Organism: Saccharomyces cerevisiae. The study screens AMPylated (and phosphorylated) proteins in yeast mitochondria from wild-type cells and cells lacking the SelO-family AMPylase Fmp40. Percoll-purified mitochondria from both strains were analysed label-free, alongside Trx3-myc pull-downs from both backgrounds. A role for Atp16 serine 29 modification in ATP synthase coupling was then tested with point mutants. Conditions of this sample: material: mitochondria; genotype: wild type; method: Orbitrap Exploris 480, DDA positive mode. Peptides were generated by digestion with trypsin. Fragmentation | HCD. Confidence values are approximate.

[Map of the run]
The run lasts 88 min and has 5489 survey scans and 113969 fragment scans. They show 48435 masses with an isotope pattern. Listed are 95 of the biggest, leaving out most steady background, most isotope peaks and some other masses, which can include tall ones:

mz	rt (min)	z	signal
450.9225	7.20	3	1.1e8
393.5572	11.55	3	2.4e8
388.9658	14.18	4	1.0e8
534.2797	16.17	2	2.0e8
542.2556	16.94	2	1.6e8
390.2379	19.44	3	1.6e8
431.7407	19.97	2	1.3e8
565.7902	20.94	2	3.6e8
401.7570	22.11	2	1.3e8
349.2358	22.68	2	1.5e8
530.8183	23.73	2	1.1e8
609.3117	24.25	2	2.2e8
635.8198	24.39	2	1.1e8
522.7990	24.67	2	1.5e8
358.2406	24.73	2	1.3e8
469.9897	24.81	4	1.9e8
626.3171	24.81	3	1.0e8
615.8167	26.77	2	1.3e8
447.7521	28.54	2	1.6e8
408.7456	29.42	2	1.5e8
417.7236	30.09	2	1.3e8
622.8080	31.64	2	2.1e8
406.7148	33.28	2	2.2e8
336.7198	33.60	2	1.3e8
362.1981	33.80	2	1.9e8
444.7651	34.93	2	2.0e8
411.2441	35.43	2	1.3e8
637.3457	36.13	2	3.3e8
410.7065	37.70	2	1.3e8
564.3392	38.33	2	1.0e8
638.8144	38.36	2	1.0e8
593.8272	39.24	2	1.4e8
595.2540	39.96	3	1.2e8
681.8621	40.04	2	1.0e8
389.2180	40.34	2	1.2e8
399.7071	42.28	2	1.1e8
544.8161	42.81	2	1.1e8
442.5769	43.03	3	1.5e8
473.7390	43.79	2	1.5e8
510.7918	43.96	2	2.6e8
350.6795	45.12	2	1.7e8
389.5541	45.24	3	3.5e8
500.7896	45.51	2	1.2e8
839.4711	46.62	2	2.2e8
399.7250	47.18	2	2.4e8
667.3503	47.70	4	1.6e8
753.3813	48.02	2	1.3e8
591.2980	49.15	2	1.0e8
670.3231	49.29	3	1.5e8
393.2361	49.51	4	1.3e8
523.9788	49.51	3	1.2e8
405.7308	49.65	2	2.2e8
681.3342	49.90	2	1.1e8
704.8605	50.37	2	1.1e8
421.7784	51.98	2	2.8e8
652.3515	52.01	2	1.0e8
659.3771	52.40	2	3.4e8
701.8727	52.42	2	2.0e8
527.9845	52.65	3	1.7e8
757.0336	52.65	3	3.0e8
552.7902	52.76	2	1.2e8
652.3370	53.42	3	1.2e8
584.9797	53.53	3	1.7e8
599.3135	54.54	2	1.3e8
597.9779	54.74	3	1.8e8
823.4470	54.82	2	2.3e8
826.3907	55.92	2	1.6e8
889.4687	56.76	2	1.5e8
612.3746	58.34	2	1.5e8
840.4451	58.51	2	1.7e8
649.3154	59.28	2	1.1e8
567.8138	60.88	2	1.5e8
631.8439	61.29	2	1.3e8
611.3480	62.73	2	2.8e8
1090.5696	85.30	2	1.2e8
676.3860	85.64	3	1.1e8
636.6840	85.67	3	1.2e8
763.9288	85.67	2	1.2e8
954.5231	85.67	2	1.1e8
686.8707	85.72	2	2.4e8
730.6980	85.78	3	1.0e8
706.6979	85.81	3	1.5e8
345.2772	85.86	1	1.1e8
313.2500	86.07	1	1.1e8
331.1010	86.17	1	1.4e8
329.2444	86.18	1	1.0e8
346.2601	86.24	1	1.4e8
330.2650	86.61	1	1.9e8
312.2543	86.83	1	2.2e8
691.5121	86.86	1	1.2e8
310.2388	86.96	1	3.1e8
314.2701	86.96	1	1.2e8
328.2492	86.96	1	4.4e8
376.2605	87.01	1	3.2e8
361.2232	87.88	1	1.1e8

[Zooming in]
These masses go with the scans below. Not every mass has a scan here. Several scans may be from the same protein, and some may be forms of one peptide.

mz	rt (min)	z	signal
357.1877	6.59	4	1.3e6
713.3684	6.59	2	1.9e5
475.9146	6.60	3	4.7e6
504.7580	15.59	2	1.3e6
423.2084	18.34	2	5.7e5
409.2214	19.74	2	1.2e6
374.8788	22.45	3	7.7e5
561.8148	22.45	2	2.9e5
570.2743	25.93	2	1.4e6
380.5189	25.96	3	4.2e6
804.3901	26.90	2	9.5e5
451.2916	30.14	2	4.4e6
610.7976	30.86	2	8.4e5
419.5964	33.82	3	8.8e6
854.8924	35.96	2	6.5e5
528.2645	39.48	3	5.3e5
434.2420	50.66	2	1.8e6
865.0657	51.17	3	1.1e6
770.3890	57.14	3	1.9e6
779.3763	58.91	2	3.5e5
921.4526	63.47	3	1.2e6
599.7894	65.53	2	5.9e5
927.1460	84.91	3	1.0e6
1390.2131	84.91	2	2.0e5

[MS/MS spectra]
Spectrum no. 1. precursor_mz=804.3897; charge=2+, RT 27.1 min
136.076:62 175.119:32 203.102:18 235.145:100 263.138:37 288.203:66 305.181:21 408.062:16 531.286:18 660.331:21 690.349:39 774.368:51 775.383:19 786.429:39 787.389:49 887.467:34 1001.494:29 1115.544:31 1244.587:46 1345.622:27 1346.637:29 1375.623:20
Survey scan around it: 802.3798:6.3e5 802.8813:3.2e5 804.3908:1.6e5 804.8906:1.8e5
Proposed peptides:
1) YVTENNLNEQDIR - 99%
Source protein: Mitochondrial aspartate-glutamate transporter AGC1 (AGC1, Q12482)
Explained peaks:
175.12 → y(1)
288.20 → y(2)
531.29 → y(4)
660.33 → y(5)
774.37 → y(6)
887.47 → y(7)
1001.49 → y(8)
1115.54 → y(9)
1244.59 → y(10)
1345.62 → y(11)
263.14 → b(2)
235.15 → a(2)
136.08 → imm Y
1346.64 → y(11) 13C

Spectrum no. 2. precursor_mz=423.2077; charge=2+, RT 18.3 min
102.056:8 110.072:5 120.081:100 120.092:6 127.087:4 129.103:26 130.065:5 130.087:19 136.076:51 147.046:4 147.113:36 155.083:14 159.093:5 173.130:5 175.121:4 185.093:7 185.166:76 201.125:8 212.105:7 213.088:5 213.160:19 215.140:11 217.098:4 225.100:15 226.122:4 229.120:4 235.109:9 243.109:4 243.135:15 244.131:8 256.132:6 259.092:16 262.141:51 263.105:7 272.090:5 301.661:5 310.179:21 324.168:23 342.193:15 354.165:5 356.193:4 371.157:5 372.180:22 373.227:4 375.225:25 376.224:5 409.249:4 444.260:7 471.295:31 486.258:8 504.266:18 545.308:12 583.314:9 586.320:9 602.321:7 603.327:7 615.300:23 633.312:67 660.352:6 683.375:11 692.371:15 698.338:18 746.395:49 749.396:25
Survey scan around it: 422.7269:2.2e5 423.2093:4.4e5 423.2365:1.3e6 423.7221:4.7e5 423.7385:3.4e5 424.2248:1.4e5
Proposed peptides:
1) FDSSVYK - 95%
Source protein: Mitochondrial aspartate-glutamate transporter AGC1 (AGC1, Q12482)
Explained peaks:
147.11 → y(1)
310.18 → y(2)
409.25 → y(3)
583.31 → y(5)
698.34 → y(6)
263.11 → b(2)
129.10 → y(1)-H2O
130.09 → y(1)-NH3
235.11 → a(2)
120.08 → imm F
136.08 → imm Y

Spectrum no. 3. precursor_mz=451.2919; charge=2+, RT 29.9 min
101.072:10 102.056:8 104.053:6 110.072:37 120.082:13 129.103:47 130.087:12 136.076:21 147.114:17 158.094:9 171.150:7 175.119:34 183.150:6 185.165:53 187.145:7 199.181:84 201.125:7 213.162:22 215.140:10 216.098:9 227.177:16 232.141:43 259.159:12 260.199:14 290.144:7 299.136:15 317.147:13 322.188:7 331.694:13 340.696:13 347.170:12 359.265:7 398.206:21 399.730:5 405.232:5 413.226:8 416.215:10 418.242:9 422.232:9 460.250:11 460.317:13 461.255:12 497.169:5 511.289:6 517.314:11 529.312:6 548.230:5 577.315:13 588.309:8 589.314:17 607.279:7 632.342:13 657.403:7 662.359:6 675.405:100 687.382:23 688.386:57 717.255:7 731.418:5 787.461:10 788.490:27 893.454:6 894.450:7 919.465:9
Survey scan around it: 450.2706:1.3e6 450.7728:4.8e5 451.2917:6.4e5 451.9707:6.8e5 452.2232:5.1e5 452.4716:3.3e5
Proposed peptides:
1) LLSQTVLK - 95%
Source protein: Nuclear control of ATPase protein 2 (NCA2, Q12374)
Explained peaks:
147.11 → y(1)
260.20 → y(2)
359.27 → y(3)
460.32 → y(4)
675.41 → y(6)
788.49 → y(7)
227.18 → b(2)
129.10 → y(1)-H2O
130.09 → y(1)-NH3
657.40 → y(6)-H2O
199.18 → a(2)
299.14 → int(SQT-H2O)
317.15 → int(SQT)
416.22 → int(SQTV)
101.07 → imm Q

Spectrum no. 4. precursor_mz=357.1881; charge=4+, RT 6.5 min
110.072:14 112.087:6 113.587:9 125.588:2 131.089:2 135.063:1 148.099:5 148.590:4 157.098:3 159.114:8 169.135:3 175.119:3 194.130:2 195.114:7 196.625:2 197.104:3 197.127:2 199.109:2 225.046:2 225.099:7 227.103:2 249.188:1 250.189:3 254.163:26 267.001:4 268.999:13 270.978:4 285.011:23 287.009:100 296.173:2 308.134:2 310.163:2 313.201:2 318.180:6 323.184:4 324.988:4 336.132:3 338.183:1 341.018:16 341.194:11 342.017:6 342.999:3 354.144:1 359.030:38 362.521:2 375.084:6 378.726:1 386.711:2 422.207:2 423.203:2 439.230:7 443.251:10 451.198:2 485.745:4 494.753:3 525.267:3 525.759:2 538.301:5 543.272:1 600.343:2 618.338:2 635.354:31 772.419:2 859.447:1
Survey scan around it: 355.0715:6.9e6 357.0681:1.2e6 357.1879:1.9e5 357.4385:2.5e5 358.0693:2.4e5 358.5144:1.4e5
Proposed peptides:
1) RPSPESHPVTYR - 99%
Source protein: Small ribosomal subunit protein mS35 (RSM24, Q03976)
Explained peaks:
175.12 → y(1)
338.18 → y(2)
439.23 → y(3)
538.30 → y(4)
635.35 → y(5)
318.18 → y(5)++
772.42 → y(6)
386.71 → y(6)++
859.45 → y(7)
494.75 → y(8)++
543.27 → y(9)++
362.52 → y(9)+++
254.16 → b(2)
341.19 → b(3)
422.21 → y(3)-NH3
323.18 → b(3)-H2O
485.75 → b(9)-NH3++
313.20 → a(3)
336.13 → int(ESH-H2O)
354.14 → int(ESH)
451.20 → int(PESH)
110.07 → imm H
112.09 → imm R-NH3

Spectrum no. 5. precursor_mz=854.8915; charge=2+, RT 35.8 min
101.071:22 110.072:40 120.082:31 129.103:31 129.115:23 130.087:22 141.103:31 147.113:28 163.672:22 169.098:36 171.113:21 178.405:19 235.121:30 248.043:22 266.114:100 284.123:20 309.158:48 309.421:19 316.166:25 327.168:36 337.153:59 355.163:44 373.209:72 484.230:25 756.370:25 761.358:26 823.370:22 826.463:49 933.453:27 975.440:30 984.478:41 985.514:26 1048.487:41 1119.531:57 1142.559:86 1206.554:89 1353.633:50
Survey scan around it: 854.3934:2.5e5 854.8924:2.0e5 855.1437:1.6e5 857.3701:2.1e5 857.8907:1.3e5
Proposed peptides:
1) EGPAFSADLYM[+15.9949]HPEK at M+1 - 99%
Source protein: Small ribosomal subunit protein mS35 (RSM24, Q03976)
Explained peaks:
147.11 → y(1)
373.21 → y(3)
933.45 → y(7)
1048.49 → y(8)
1119.53 → y(9)
1206.55 → y(10)
1353.63 → y(11)
761.36 → y(13)++
284.12 → b(3)
355.16 → b(4)
129.10 → y(1)-H2O
130.09 → y(1)-NH3
756.37 → y(6)-CH4SO
984.48 → y(8)-CH4SO
1142.56 → y(10)-CH4SO
266.11 → b(3)-H2O
337.15 → b(4)-H2O
327.17 → a(4)
141.10 → int(PA-CO)
169.10 → int(PA)
235.12 → int(HP)
316.17 → int(PAF)
110.07 → imm H
120.08 → imm F

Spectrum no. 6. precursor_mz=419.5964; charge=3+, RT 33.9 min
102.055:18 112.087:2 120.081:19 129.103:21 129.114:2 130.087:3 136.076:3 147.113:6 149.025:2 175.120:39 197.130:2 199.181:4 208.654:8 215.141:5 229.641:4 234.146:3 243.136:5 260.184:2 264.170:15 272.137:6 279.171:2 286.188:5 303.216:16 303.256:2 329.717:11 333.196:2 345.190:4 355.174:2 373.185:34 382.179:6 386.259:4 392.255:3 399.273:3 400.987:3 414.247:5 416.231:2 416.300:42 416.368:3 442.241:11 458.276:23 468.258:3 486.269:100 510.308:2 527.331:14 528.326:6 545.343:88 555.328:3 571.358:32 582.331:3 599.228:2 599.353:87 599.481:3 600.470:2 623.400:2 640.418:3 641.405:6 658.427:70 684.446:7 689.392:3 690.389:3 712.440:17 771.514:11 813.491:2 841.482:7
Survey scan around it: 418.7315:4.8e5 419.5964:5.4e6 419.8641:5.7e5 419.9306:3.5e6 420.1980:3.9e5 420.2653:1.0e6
Proposed peptides:
1) ALSVDLLEKIR - 80%
2) ALSVDLLEIKR - 10%
The order of two neighbouring residues is in doubt.
Source protein: Nuclear control of ATPase protein 2 (NCA2, Q12374), if the peptide is right
Explained peaks under the best match:
175.12 → y(1)
416.30 → y(3)
208.65 → y(3)++
545.34 → y(4)
658.43 → y(5)
329.72 → y(5)++
771.51 → y(6)
386.26 → y(6)++
399.27 → y(3)-NH3
527.33 → y(4)-H2O
264.17 → y(4)-H2O++
640.42 → y(5)-H2O
641.41 → y(5)-NH3
102.06 → imm E
112.09 → imm R-NH3
129.11 → imm R

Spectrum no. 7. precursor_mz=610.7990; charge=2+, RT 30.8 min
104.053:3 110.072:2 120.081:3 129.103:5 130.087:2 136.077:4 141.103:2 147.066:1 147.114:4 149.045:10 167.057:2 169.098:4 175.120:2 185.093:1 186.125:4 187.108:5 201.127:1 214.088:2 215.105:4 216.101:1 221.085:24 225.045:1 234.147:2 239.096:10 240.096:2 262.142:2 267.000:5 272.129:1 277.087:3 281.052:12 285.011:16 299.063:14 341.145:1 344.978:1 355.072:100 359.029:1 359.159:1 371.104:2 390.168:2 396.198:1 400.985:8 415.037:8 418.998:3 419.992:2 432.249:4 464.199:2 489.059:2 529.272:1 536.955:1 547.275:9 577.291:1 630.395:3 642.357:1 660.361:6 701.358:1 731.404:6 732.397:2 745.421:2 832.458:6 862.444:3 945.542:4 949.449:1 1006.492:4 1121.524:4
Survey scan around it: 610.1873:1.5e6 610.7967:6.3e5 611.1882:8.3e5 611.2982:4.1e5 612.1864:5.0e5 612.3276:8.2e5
Proposed peptides:
1) VDGSMALN[+0.9840]GIDK - 99%
Source protein: Nuclear control of ATPase protein 2 (NCA2, Q12374)
Explained peaks:
147.11 → y(1)
262.14 → y(2)
432.25 → y(4)
547.28 → y(5)
660.36 → y(6)
731.40 → y(7)
862.44 → y(8)
1006.49 → y(10)
1121.52 → y(11)
215.11 → b(2)
272.13 → b(3)
359.16 → b(4)
129.10 → y(1)-H2O
130.09 → y(1)-NH3
529.27 → y(5)-H2O
642.36 → y(6)-H2O
341.15 → b(4)-H2O
187.11 → a(2)
104.05 → imm M

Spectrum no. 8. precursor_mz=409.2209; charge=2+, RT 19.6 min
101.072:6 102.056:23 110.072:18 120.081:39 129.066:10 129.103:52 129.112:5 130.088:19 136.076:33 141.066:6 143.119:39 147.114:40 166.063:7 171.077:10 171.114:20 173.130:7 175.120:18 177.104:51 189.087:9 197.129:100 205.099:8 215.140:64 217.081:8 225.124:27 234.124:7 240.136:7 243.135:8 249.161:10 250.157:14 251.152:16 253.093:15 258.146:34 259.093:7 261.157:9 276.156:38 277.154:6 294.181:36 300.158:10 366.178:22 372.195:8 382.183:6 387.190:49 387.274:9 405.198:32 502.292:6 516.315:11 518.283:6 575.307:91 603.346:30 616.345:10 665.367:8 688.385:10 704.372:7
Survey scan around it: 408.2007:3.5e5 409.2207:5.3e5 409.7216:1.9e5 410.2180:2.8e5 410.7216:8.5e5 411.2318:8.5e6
Proposed peptides:
1) ELGLEEK - 99%
Source protein: Small ribosomal subunit protein mS35 (RSM24, Q03976)
Explained peaks:
147.11 → y(1)
276.16 → y(2)
405.20 → y(3)
518.28 → y(4)
575.31 → y(5)
688.39 → y(6)
243.14 → b(2)
300.16 → b(3)
129.10 → y(1)-H2O
130.09 → y(1)-NH3
258.15 → y(2)-H2O
387.19 → y(3)-H2O
225.12 → b(2)-H2O
102.06 → a(1)
215.14 → a(2)

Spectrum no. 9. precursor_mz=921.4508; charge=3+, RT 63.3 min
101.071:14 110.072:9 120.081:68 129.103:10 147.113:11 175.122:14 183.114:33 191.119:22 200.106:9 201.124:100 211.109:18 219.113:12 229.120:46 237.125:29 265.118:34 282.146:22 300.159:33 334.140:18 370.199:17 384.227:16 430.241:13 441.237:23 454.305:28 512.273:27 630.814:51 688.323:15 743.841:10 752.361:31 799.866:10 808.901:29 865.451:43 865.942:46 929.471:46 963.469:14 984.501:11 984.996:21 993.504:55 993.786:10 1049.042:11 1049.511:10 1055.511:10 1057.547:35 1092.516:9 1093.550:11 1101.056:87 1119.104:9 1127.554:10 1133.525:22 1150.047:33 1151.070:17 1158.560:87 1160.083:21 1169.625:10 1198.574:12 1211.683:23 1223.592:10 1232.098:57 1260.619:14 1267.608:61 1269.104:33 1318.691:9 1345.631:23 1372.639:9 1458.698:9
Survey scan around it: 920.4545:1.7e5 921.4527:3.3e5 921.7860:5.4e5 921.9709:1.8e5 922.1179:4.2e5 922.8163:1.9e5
Proposed peptides:
1) EVAFDSQQQLIQDVREENEELSR - 99%
Source protein: Nuclear control of ATPase protein 2 (NCA2, Q12374)
Explained peaks:
175.12 → y(1)
1260.62 → y(10)
630.81 → y(10)++
688.32 → y(11)++
752.36 → y(12)++
808.90 → y(13)++
865.45 → y(14)++
929.47 → y(15)++
993.50 → y(16)++
1057.55 → y(17)++
1101.06 → y(18)++
1158.56 → y(19)++
1232.10 → y(20)++
1267.61 → y(21)++
229.12 → b(2)
300.16 → b(3)
743.84 → y(12)-NH3++
984.50 → y(16)-H2O++
985.00 → y(16)-NH3++
1092.52 → y(18)-NH3++
1150.05 → y(19)-NH3++
1223.59 → y(20)-NH3++
211.11 → b(2)-H2O
282.15 → b(3)-H2O
201.12 → a(2)
191.12 → int(AF-CO)
219.11 → int(AF)
334.14 → int(AFD)
101.07 → imm Q
120.08 → imm F

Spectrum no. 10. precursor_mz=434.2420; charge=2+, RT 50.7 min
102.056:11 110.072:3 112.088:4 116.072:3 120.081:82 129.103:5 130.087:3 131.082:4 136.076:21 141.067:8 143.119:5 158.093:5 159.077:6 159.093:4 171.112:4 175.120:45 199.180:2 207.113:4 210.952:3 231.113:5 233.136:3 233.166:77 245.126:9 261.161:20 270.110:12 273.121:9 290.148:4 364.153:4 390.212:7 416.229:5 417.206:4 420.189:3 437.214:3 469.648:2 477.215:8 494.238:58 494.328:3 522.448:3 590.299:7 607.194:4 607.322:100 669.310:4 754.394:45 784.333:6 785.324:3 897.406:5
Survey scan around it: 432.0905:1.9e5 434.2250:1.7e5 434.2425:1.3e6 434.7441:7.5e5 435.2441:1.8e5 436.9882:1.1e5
Proposed peptides:
1) IFIGFDR - 99%
Source protein: Mitochondrial aspartate-glutamate transporter AGC1 (AGC1, Q12482)
Explained peaks:
175.12 → y(1)
290.15 → y(2)
437.21 → y(3)
494.24 → y(4)
607.32 → y(5)
754.39 → y(6)
261.16 → b(2)
158.09 → y(1)-NH3
273.12 → y(2)-NH3
420.19 → y(3)-NH3
477.22 → y(4)-NH3
590.30 → y(5)-NH3
233.17 → a(2)
143.12 → int(IG-CO)
171.11 → int(IG)
112.09 → imm R-NH3
120.08 → imm F

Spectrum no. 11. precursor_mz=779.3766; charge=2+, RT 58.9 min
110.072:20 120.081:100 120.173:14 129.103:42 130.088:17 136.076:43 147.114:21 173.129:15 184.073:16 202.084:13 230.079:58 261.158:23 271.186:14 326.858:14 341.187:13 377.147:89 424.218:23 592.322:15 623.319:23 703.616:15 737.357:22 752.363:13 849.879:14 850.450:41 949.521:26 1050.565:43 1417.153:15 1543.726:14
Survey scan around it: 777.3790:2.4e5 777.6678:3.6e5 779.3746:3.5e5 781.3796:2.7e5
Proposed peptides:
1) NDFMTVLNAQYNK - 99%
Source protein: Mitochondrial aspartate-glutamate transporter AGC1 (AGC1, Q12482)
Explained peaks:
147.11 → y(1)
261.16 → y(2)
424.22 → y(3)
623.32 → y(5)
737.36 → y(6)
850.45 → y(7)
949.52 → y(8)
1050.57 → y(9)
230.08 → b(2)
377.15 → b(3)
129.10 → y(1)-H2O
130.09 → y(1)-NH3
202.08 → a(2)
120.08 → imm F
136.08 → imm Y

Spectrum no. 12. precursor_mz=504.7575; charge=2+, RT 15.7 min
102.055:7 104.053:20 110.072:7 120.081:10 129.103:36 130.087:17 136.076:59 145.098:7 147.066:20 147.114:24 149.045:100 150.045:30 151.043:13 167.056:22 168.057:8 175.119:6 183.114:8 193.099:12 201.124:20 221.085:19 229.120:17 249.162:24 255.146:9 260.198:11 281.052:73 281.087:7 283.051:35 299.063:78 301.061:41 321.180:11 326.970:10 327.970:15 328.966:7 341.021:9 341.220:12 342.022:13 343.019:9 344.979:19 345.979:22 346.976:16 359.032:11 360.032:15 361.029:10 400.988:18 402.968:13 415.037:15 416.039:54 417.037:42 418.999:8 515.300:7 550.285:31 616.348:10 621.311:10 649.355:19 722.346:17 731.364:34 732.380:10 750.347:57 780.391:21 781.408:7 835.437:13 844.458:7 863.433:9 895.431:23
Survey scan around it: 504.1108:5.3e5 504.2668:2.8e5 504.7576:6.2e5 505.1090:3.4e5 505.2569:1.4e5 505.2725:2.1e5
Proposed peptides:
1) LDMVTQSSK - 99%
Source protein: Nuclear control of ATPase protein 2 (NCA2, Q12374)
Explained peaks:
147.11 → y(1)
321.18 → y(3)
550.29 → y(5)
649.36 → y(6)
780.39 → y(7)
895.43 → y(8)
229.12 → b(2)
129.10 → y(1)-H2O
130.09 → y(1)-NH3
201.12 → a(2)
104.05 → imm M

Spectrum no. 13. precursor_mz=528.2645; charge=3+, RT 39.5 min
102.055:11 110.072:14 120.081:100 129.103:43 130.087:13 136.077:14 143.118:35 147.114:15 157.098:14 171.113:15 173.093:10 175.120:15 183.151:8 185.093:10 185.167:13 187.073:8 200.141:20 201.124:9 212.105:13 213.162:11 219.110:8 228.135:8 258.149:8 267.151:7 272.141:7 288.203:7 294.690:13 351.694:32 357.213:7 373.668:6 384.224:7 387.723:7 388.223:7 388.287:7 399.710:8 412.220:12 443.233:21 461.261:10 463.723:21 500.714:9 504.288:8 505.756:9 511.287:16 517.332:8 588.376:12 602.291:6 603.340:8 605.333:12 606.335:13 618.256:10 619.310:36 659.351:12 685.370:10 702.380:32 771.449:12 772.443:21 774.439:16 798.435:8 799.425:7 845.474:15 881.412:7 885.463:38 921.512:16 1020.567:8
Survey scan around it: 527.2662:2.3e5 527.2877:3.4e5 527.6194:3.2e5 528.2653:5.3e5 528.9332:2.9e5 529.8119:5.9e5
Proposed peptides:
1) KDLFDFDPNDKTK - 99%
Source protein: Mitochondrial aspartate-glutamate transporter AGC1 (AGC1, Q12482)
Explained peaks:
147.11 → y(1)
605.33 → y(5)
702.38 → y(6)
351.69 → y(6)++
357.21 → b(3)
504.29 → b(4)
619.31 → b(5)
881.41 → b(7)
129.10 → y(1)-H2O
130.09 → y(1)-NH3
602.29 → b(5)-NH3
120.08 → imm F

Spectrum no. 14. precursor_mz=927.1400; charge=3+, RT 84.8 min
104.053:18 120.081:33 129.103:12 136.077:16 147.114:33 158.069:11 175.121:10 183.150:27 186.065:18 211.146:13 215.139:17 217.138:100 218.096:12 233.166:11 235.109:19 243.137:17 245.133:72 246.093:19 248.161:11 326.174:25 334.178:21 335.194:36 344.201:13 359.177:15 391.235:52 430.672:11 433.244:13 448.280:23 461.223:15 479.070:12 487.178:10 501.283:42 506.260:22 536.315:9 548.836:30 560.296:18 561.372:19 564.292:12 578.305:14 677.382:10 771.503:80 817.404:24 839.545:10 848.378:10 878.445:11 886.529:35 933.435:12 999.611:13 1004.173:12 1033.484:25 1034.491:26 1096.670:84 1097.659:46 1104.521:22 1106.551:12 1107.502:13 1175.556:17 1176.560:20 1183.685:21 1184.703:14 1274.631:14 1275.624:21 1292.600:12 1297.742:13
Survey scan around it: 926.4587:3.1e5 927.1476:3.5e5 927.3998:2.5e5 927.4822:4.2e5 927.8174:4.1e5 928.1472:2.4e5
Proposed peptides:
1) MIVSFVVDNSDSTSNSPIDPILLSTK - 90%
Source protein: Nuclear control of ATPase protein 2 (NCA2, Q12374)
Explained peaks:
147.11 → y(1)
248.16 → y(2)
335.19 → y(3)
448.28 → y(4)
771.50 → y(7)
886.53 → y(8)
999.61 → y(9)
1096.67 → y(10)
548.84 → y(10)++
1183.69 → y(11)
1297.74 → y(12)
245.13 → b(2)
344.20 → b(3)
578.31 → b(5)
677.38 → b(6)
129.10 → y(1)-H2O
560.30 → b(5)-H2O
217.14 → a(2)
183.15 → int(PI-CO)
211.15 → int(PI)
235.11 → int(SF)
326.17 → int(PID)
334.18 → int(VSF)
433.24 → int(VSFV)
104.05 → imm M
120.08 → imm F
Probable co-eluting peptide: NMITGAAQM[+15.9949]DGAIIVVAATDGQMPQTR, 3+, precursor 926.12. Ions: y(1) 175.12, b(2) 246.09, b(3) 359.18, y(4) 501.28, y(7) 817.40, y(9) 1033.48, y(10) 1104.52, y(11) 1175.56

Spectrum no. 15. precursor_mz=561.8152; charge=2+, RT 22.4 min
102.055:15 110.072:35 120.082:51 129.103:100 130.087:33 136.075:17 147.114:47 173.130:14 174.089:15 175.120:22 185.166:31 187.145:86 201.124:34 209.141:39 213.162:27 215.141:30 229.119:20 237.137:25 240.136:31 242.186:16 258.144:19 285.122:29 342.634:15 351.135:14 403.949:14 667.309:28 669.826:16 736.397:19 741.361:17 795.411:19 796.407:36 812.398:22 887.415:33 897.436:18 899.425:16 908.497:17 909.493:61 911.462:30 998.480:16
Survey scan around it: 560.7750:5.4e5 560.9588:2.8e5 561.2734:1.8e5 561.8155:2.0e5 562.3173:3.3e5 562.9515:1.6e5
Proposed peptides:
1) TILKEESFR - 98%
Source protein: Mitochondrial aspartate-glutamate transporter AGC1 (AGC1, Q12482)
Explained peaks:
175.12 → y(1)
667.31 → y(5)
795.41 → y(6)
908.50 → y(7)
215.14 → b(2)
187.15 → a(2)
102.06 → imm E
120.08 → imm F

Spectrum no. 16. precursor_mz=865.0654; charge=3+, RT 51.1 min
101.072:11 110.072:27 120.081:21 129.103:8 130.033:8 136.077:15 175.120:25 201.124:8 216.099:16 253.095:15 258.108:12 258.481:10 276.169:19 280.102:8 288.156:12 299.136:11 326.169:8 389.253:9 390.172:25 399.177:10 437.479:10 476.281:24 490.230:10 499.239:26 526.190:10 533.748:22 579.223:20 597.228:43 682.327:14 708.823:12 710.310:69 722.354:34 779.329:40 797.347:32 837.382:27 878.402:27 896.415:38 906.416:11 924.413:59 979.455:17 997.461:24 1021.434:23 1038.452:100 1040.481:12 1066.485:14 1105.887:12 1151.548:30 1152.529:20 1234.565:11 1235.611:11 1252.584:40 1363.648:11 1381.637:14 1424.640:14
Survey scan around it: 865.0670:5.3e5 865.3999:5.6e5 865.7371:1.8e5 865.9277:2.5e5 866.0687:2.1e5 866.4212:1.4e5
Proposed peptides:
1) HDEGSAISVTSQETLNSDMDSLTR - 99%
Source protein: Nuclear control of ATPase protein 2 (NCA2, Q12374)
Explained peaks:
175.12 → y(1)
276.17 → y(2)
389.25 → y(3)
476.28 → y(4)
722.35 → y(6)
837.38 → y(7)
924.41 → y(8)
1038.45 → y(9)
1151.55 → y(10)
1252.58 → y(11)
1381.64 → y(12)
253.10 → b(2)
526.19 → b(5)
597.23 → b(6)
710.31 → b(7)
797.35 → b(8)
399.18 → b(8)++
896.42 → b(9)
997.46 → b(10)
499.24 → b(10)++
906.42 → y(8)-H2O
1021.43 → y(9)-NH3
1234.57 → y(11)-H2O
579.22 → b(6)-H2O
779.33 → b(8)-H2O
390.17 → b(8)-H2O++
878.40 → b(9)-H2O
979.46 → b(10)-H2O
490.23 → b(10)-H2O++
1066.49 → b(11)-H2O
533.75 → b(11)-H2O++
1424.64 → b(14)-H2O
201.12 → int(IS)
216.10 → int(SQ)
258.11 → int(QE)
288.16 → int(SVT)
101.07 → imm Q
110.07 → imm H

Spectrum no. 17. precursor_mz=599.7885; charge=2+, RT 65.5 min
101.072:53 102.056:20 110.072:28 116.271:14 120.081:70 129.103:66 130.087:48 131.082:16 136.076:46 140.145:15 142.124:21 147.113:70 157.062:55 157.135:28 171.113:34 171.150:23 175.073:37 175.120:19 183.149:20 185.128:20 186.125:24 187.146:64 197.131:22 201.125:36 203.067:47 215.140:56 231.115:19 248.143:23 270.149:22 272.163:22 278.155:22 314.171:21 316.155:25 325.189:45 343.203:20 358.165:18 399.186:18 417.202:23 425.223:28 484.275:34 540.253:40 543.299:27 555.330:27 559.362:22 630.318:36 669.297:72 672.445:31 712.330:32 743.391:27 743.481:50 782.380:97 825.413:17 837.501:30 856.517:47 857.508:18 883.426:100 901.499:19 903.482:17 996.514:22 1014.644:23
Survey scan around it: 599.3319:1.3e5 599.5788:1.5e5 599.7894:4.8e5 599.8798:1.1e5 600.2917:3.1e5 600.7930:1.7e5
Proposed peptides:
1) SDLTIEDFMK - 99%
Source protein: Mitochondrial aspartate-glutamate transporter AGC1 (AGC1, Q12482)
Explained peaks:
147.11 → y(1)
278.16 → y(2)
425.22 → y(3)
540.25 → y(4)
669.30 → y(5)
782.38 → y(6)
883.43 → y(7)
996.51 → y(8)
203.07 → b(2)
316.16 → b(3)
417.20 → b(4)
129.10 → y(1)-H2O
130.09 → y(1)-NH3
399.19 → b(4)-H2O
175.07 → a(2)
358.17 → int(IED)
102.06 → imm E
120.08 → imm F
Probable co-eluting peptide: LASAIAITLIGR, 2+, precursor 599.88. Ions: y(1) 175.12, b(2) 185.13, b(3) 272.16, b(4) 343.20, y(5) 559.36, y(6) 672.45, y(7) 743.48, y(10) 1014.64

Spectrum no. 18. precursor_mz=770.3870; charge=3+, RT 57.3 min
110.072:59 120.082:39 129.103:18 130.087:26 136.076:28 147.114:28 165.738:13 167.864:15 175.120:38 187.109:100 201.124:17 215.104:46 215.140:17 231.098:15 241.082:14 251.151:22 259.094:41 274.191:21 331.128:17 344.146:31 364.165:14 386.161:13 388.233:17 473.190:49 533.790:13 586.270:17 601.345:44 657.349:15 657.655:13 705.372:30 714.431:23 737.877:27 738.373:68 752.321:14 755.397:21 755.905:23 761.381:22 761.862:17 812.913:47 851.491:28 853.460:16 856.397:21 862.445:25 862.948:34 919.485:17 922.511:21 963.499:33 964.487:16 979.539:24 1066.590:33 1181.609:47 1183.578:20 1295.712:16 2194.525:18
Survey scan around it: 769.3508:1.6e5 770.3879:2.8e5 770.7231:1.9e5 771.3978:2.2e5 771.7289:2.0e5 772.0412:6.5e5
Proposed peptides:
1) DVEELVDTNLDSGAHINVVNR - 99%
Source protein: Nuclear control of ATPase protein 2 (NCA2, Q12374)
Explained peaks:
175.12 → y(1)
388.23 → y(3)
601.35 → y(5)
714.43 → y(6)
851.49 → y(7)
979.54 → y(9)
1066.59 → y(10)
533.79 → y(10)++
1181.61 → y(11)
755.40 → y(14)++
812.91 → y(15)++
862.45 → y(16)++
215.10 → b(2)
344.15 → b(3)
473.19 → b(4)
586.27 → b(5)
187.11 → a(2)
231.10 → int(EE-CO)
241.08 → int(EE-H2O)
251.15 → int(HI)
259.09 → int(EE)
331.13 → int(DTN)
110.07 → imm H
862.95 → y(16)++ 13C

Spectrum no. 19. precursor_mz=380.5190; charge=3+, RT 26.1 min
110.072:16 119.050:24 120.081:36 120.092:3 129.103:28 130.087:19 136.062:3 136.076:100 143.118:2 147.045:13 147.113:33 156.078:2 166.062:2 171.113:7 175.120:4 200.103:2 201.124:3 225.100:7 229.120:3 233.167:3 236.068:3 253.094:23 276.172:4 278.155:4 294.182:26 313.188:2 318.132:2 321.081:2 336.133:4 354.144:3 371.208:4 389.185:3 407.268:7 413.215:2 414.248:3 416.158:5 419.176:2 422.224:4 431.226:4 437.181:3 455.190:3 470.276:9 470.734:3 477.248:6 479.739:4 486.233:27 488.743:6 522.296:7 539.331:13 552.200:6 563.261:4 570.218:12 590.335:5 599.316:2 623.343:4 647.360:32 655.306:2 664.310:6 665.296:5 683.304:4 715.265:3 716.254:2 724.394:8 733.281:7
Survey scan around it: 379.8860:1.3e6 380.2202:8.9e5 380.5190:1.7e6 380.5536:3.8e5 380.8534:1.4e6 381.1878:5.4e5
Proposed peptides:
1) YDHTTDIFK - 99%
Source protein: Small ribosomal subunit protein mS35 (RSM24, Q03976)
Explained peaks:
147.11 → y(1)
294.18 → y(2)
407.27 → y(3)
522.30 → y(4)
623.34 → y(5)
724.39 → y(6)
431.23 → y(7)++
488.74 → y(8)++
416.16 → b(3)
733.28 → b(6)
129.10 → y(1)-H2O
130.09 → y(1)-NH3
276.17 → y(2)-H2O
422.22 → y(7)-H2O++
479.74 → y(8)-H2O++
715.27 → b(6)-H2O
201.12 → int(DI-CO)
225.10 → int(DH-CO)
229.12 → int(DI)
253.09 → int(DH)
318.13 → int(TTD)
336.13 → int(DHT-H2O)
354.14 → int(DHT)
455.19 → int(DHTT)
110.07 → imm H
120.08 → imm F
136.08 → imm Y

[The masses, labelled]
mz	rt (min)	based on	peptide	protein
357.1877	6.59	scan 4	RPSPESHPVTYR	RSM24
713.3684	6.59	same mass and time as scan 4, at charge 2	RPSPESHPVTYR	RSM24
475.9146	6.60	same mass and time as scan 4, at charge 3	RPSPESHPVTYR	RSM24
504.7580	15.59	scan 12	LDMVTQSSK	NCA2
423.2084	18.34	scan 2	FDSSVYK	AGC1
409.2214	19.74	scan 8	ELGLEEK	RSM24
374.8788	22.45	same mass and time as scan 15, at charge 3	TILKEESFR	AGC1
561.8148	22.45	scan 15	TILKEESFR	AGC1
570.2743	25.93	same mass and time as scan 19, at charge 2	YDHTTDIFK	RSM24
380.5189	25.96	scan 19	YDHTTDIFK	RSM24
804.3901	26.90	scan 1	YVTENNLNEQDIR	AGC1
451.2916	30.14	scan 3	LLSQTVLK	NCA2
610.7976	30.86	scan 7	VDGSMALN[+0.9840]GIDK	NCA2
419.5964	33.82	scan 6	ALSVDLLEKIR (uncertain)	NCA2, if the peptide is right
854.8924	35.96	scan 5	EGPAFSADLYM[+15.9949]HPEK at M+1	RSM24
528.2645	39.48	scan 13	KDLFDFDPNDKTK	AGC1
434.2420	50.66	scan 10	IFIGFDR	AGC1
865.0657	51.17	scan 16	HDEGSAISVTSQETLNSDMDSLTR	NCA2
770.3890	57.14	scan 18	DVEELVDTNLDSGAHINVVNR	NCA2
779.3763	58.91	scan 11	NDFMTVLNAQYNK	AGC1
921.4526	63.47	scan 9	EVAFDSQQQLIQDVREENEELSR	NCA2
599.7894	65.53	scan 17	SDLTIEDFMK	AGC1
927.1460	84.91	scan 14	MIVSFVVDNSDSTSNSPIDPILLSTK	NCA2
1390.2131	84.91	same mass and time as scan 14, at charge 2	MIVSFVVDNSDSTSNSPIDPILLSTK	NCA2

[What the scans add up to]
- Scans 1, 2, 10, 11, 13, 15 and 17: 7 peptides of Mitochondrial aspartate-glutamate transporter AGC1 (AGC1, Q12482). These scans cover residues 256-262, 340-352, 359-371, 485-494, 709-721, 775-783 and 885-891 of its 902 residues.
- Scans 3, 7, 9, 12, 14, 16 and 18: 7 peptides of Nuclear control of ATPase protein 2 (NCA2, Q12374). These scans cover residues 24-46, 161-168, 234-242, 379-428, 470-481 and 585-605 of its 616 residues. Scan 6 may belong here too.
- Scans 4, 5, 8 and 19: 4 peptides of Small ribosomal subunit protein mS35 (RSM24, Q03976). These scans cover residues 42-56, 174-185, 208-214 and 227-235 of its 319 residues.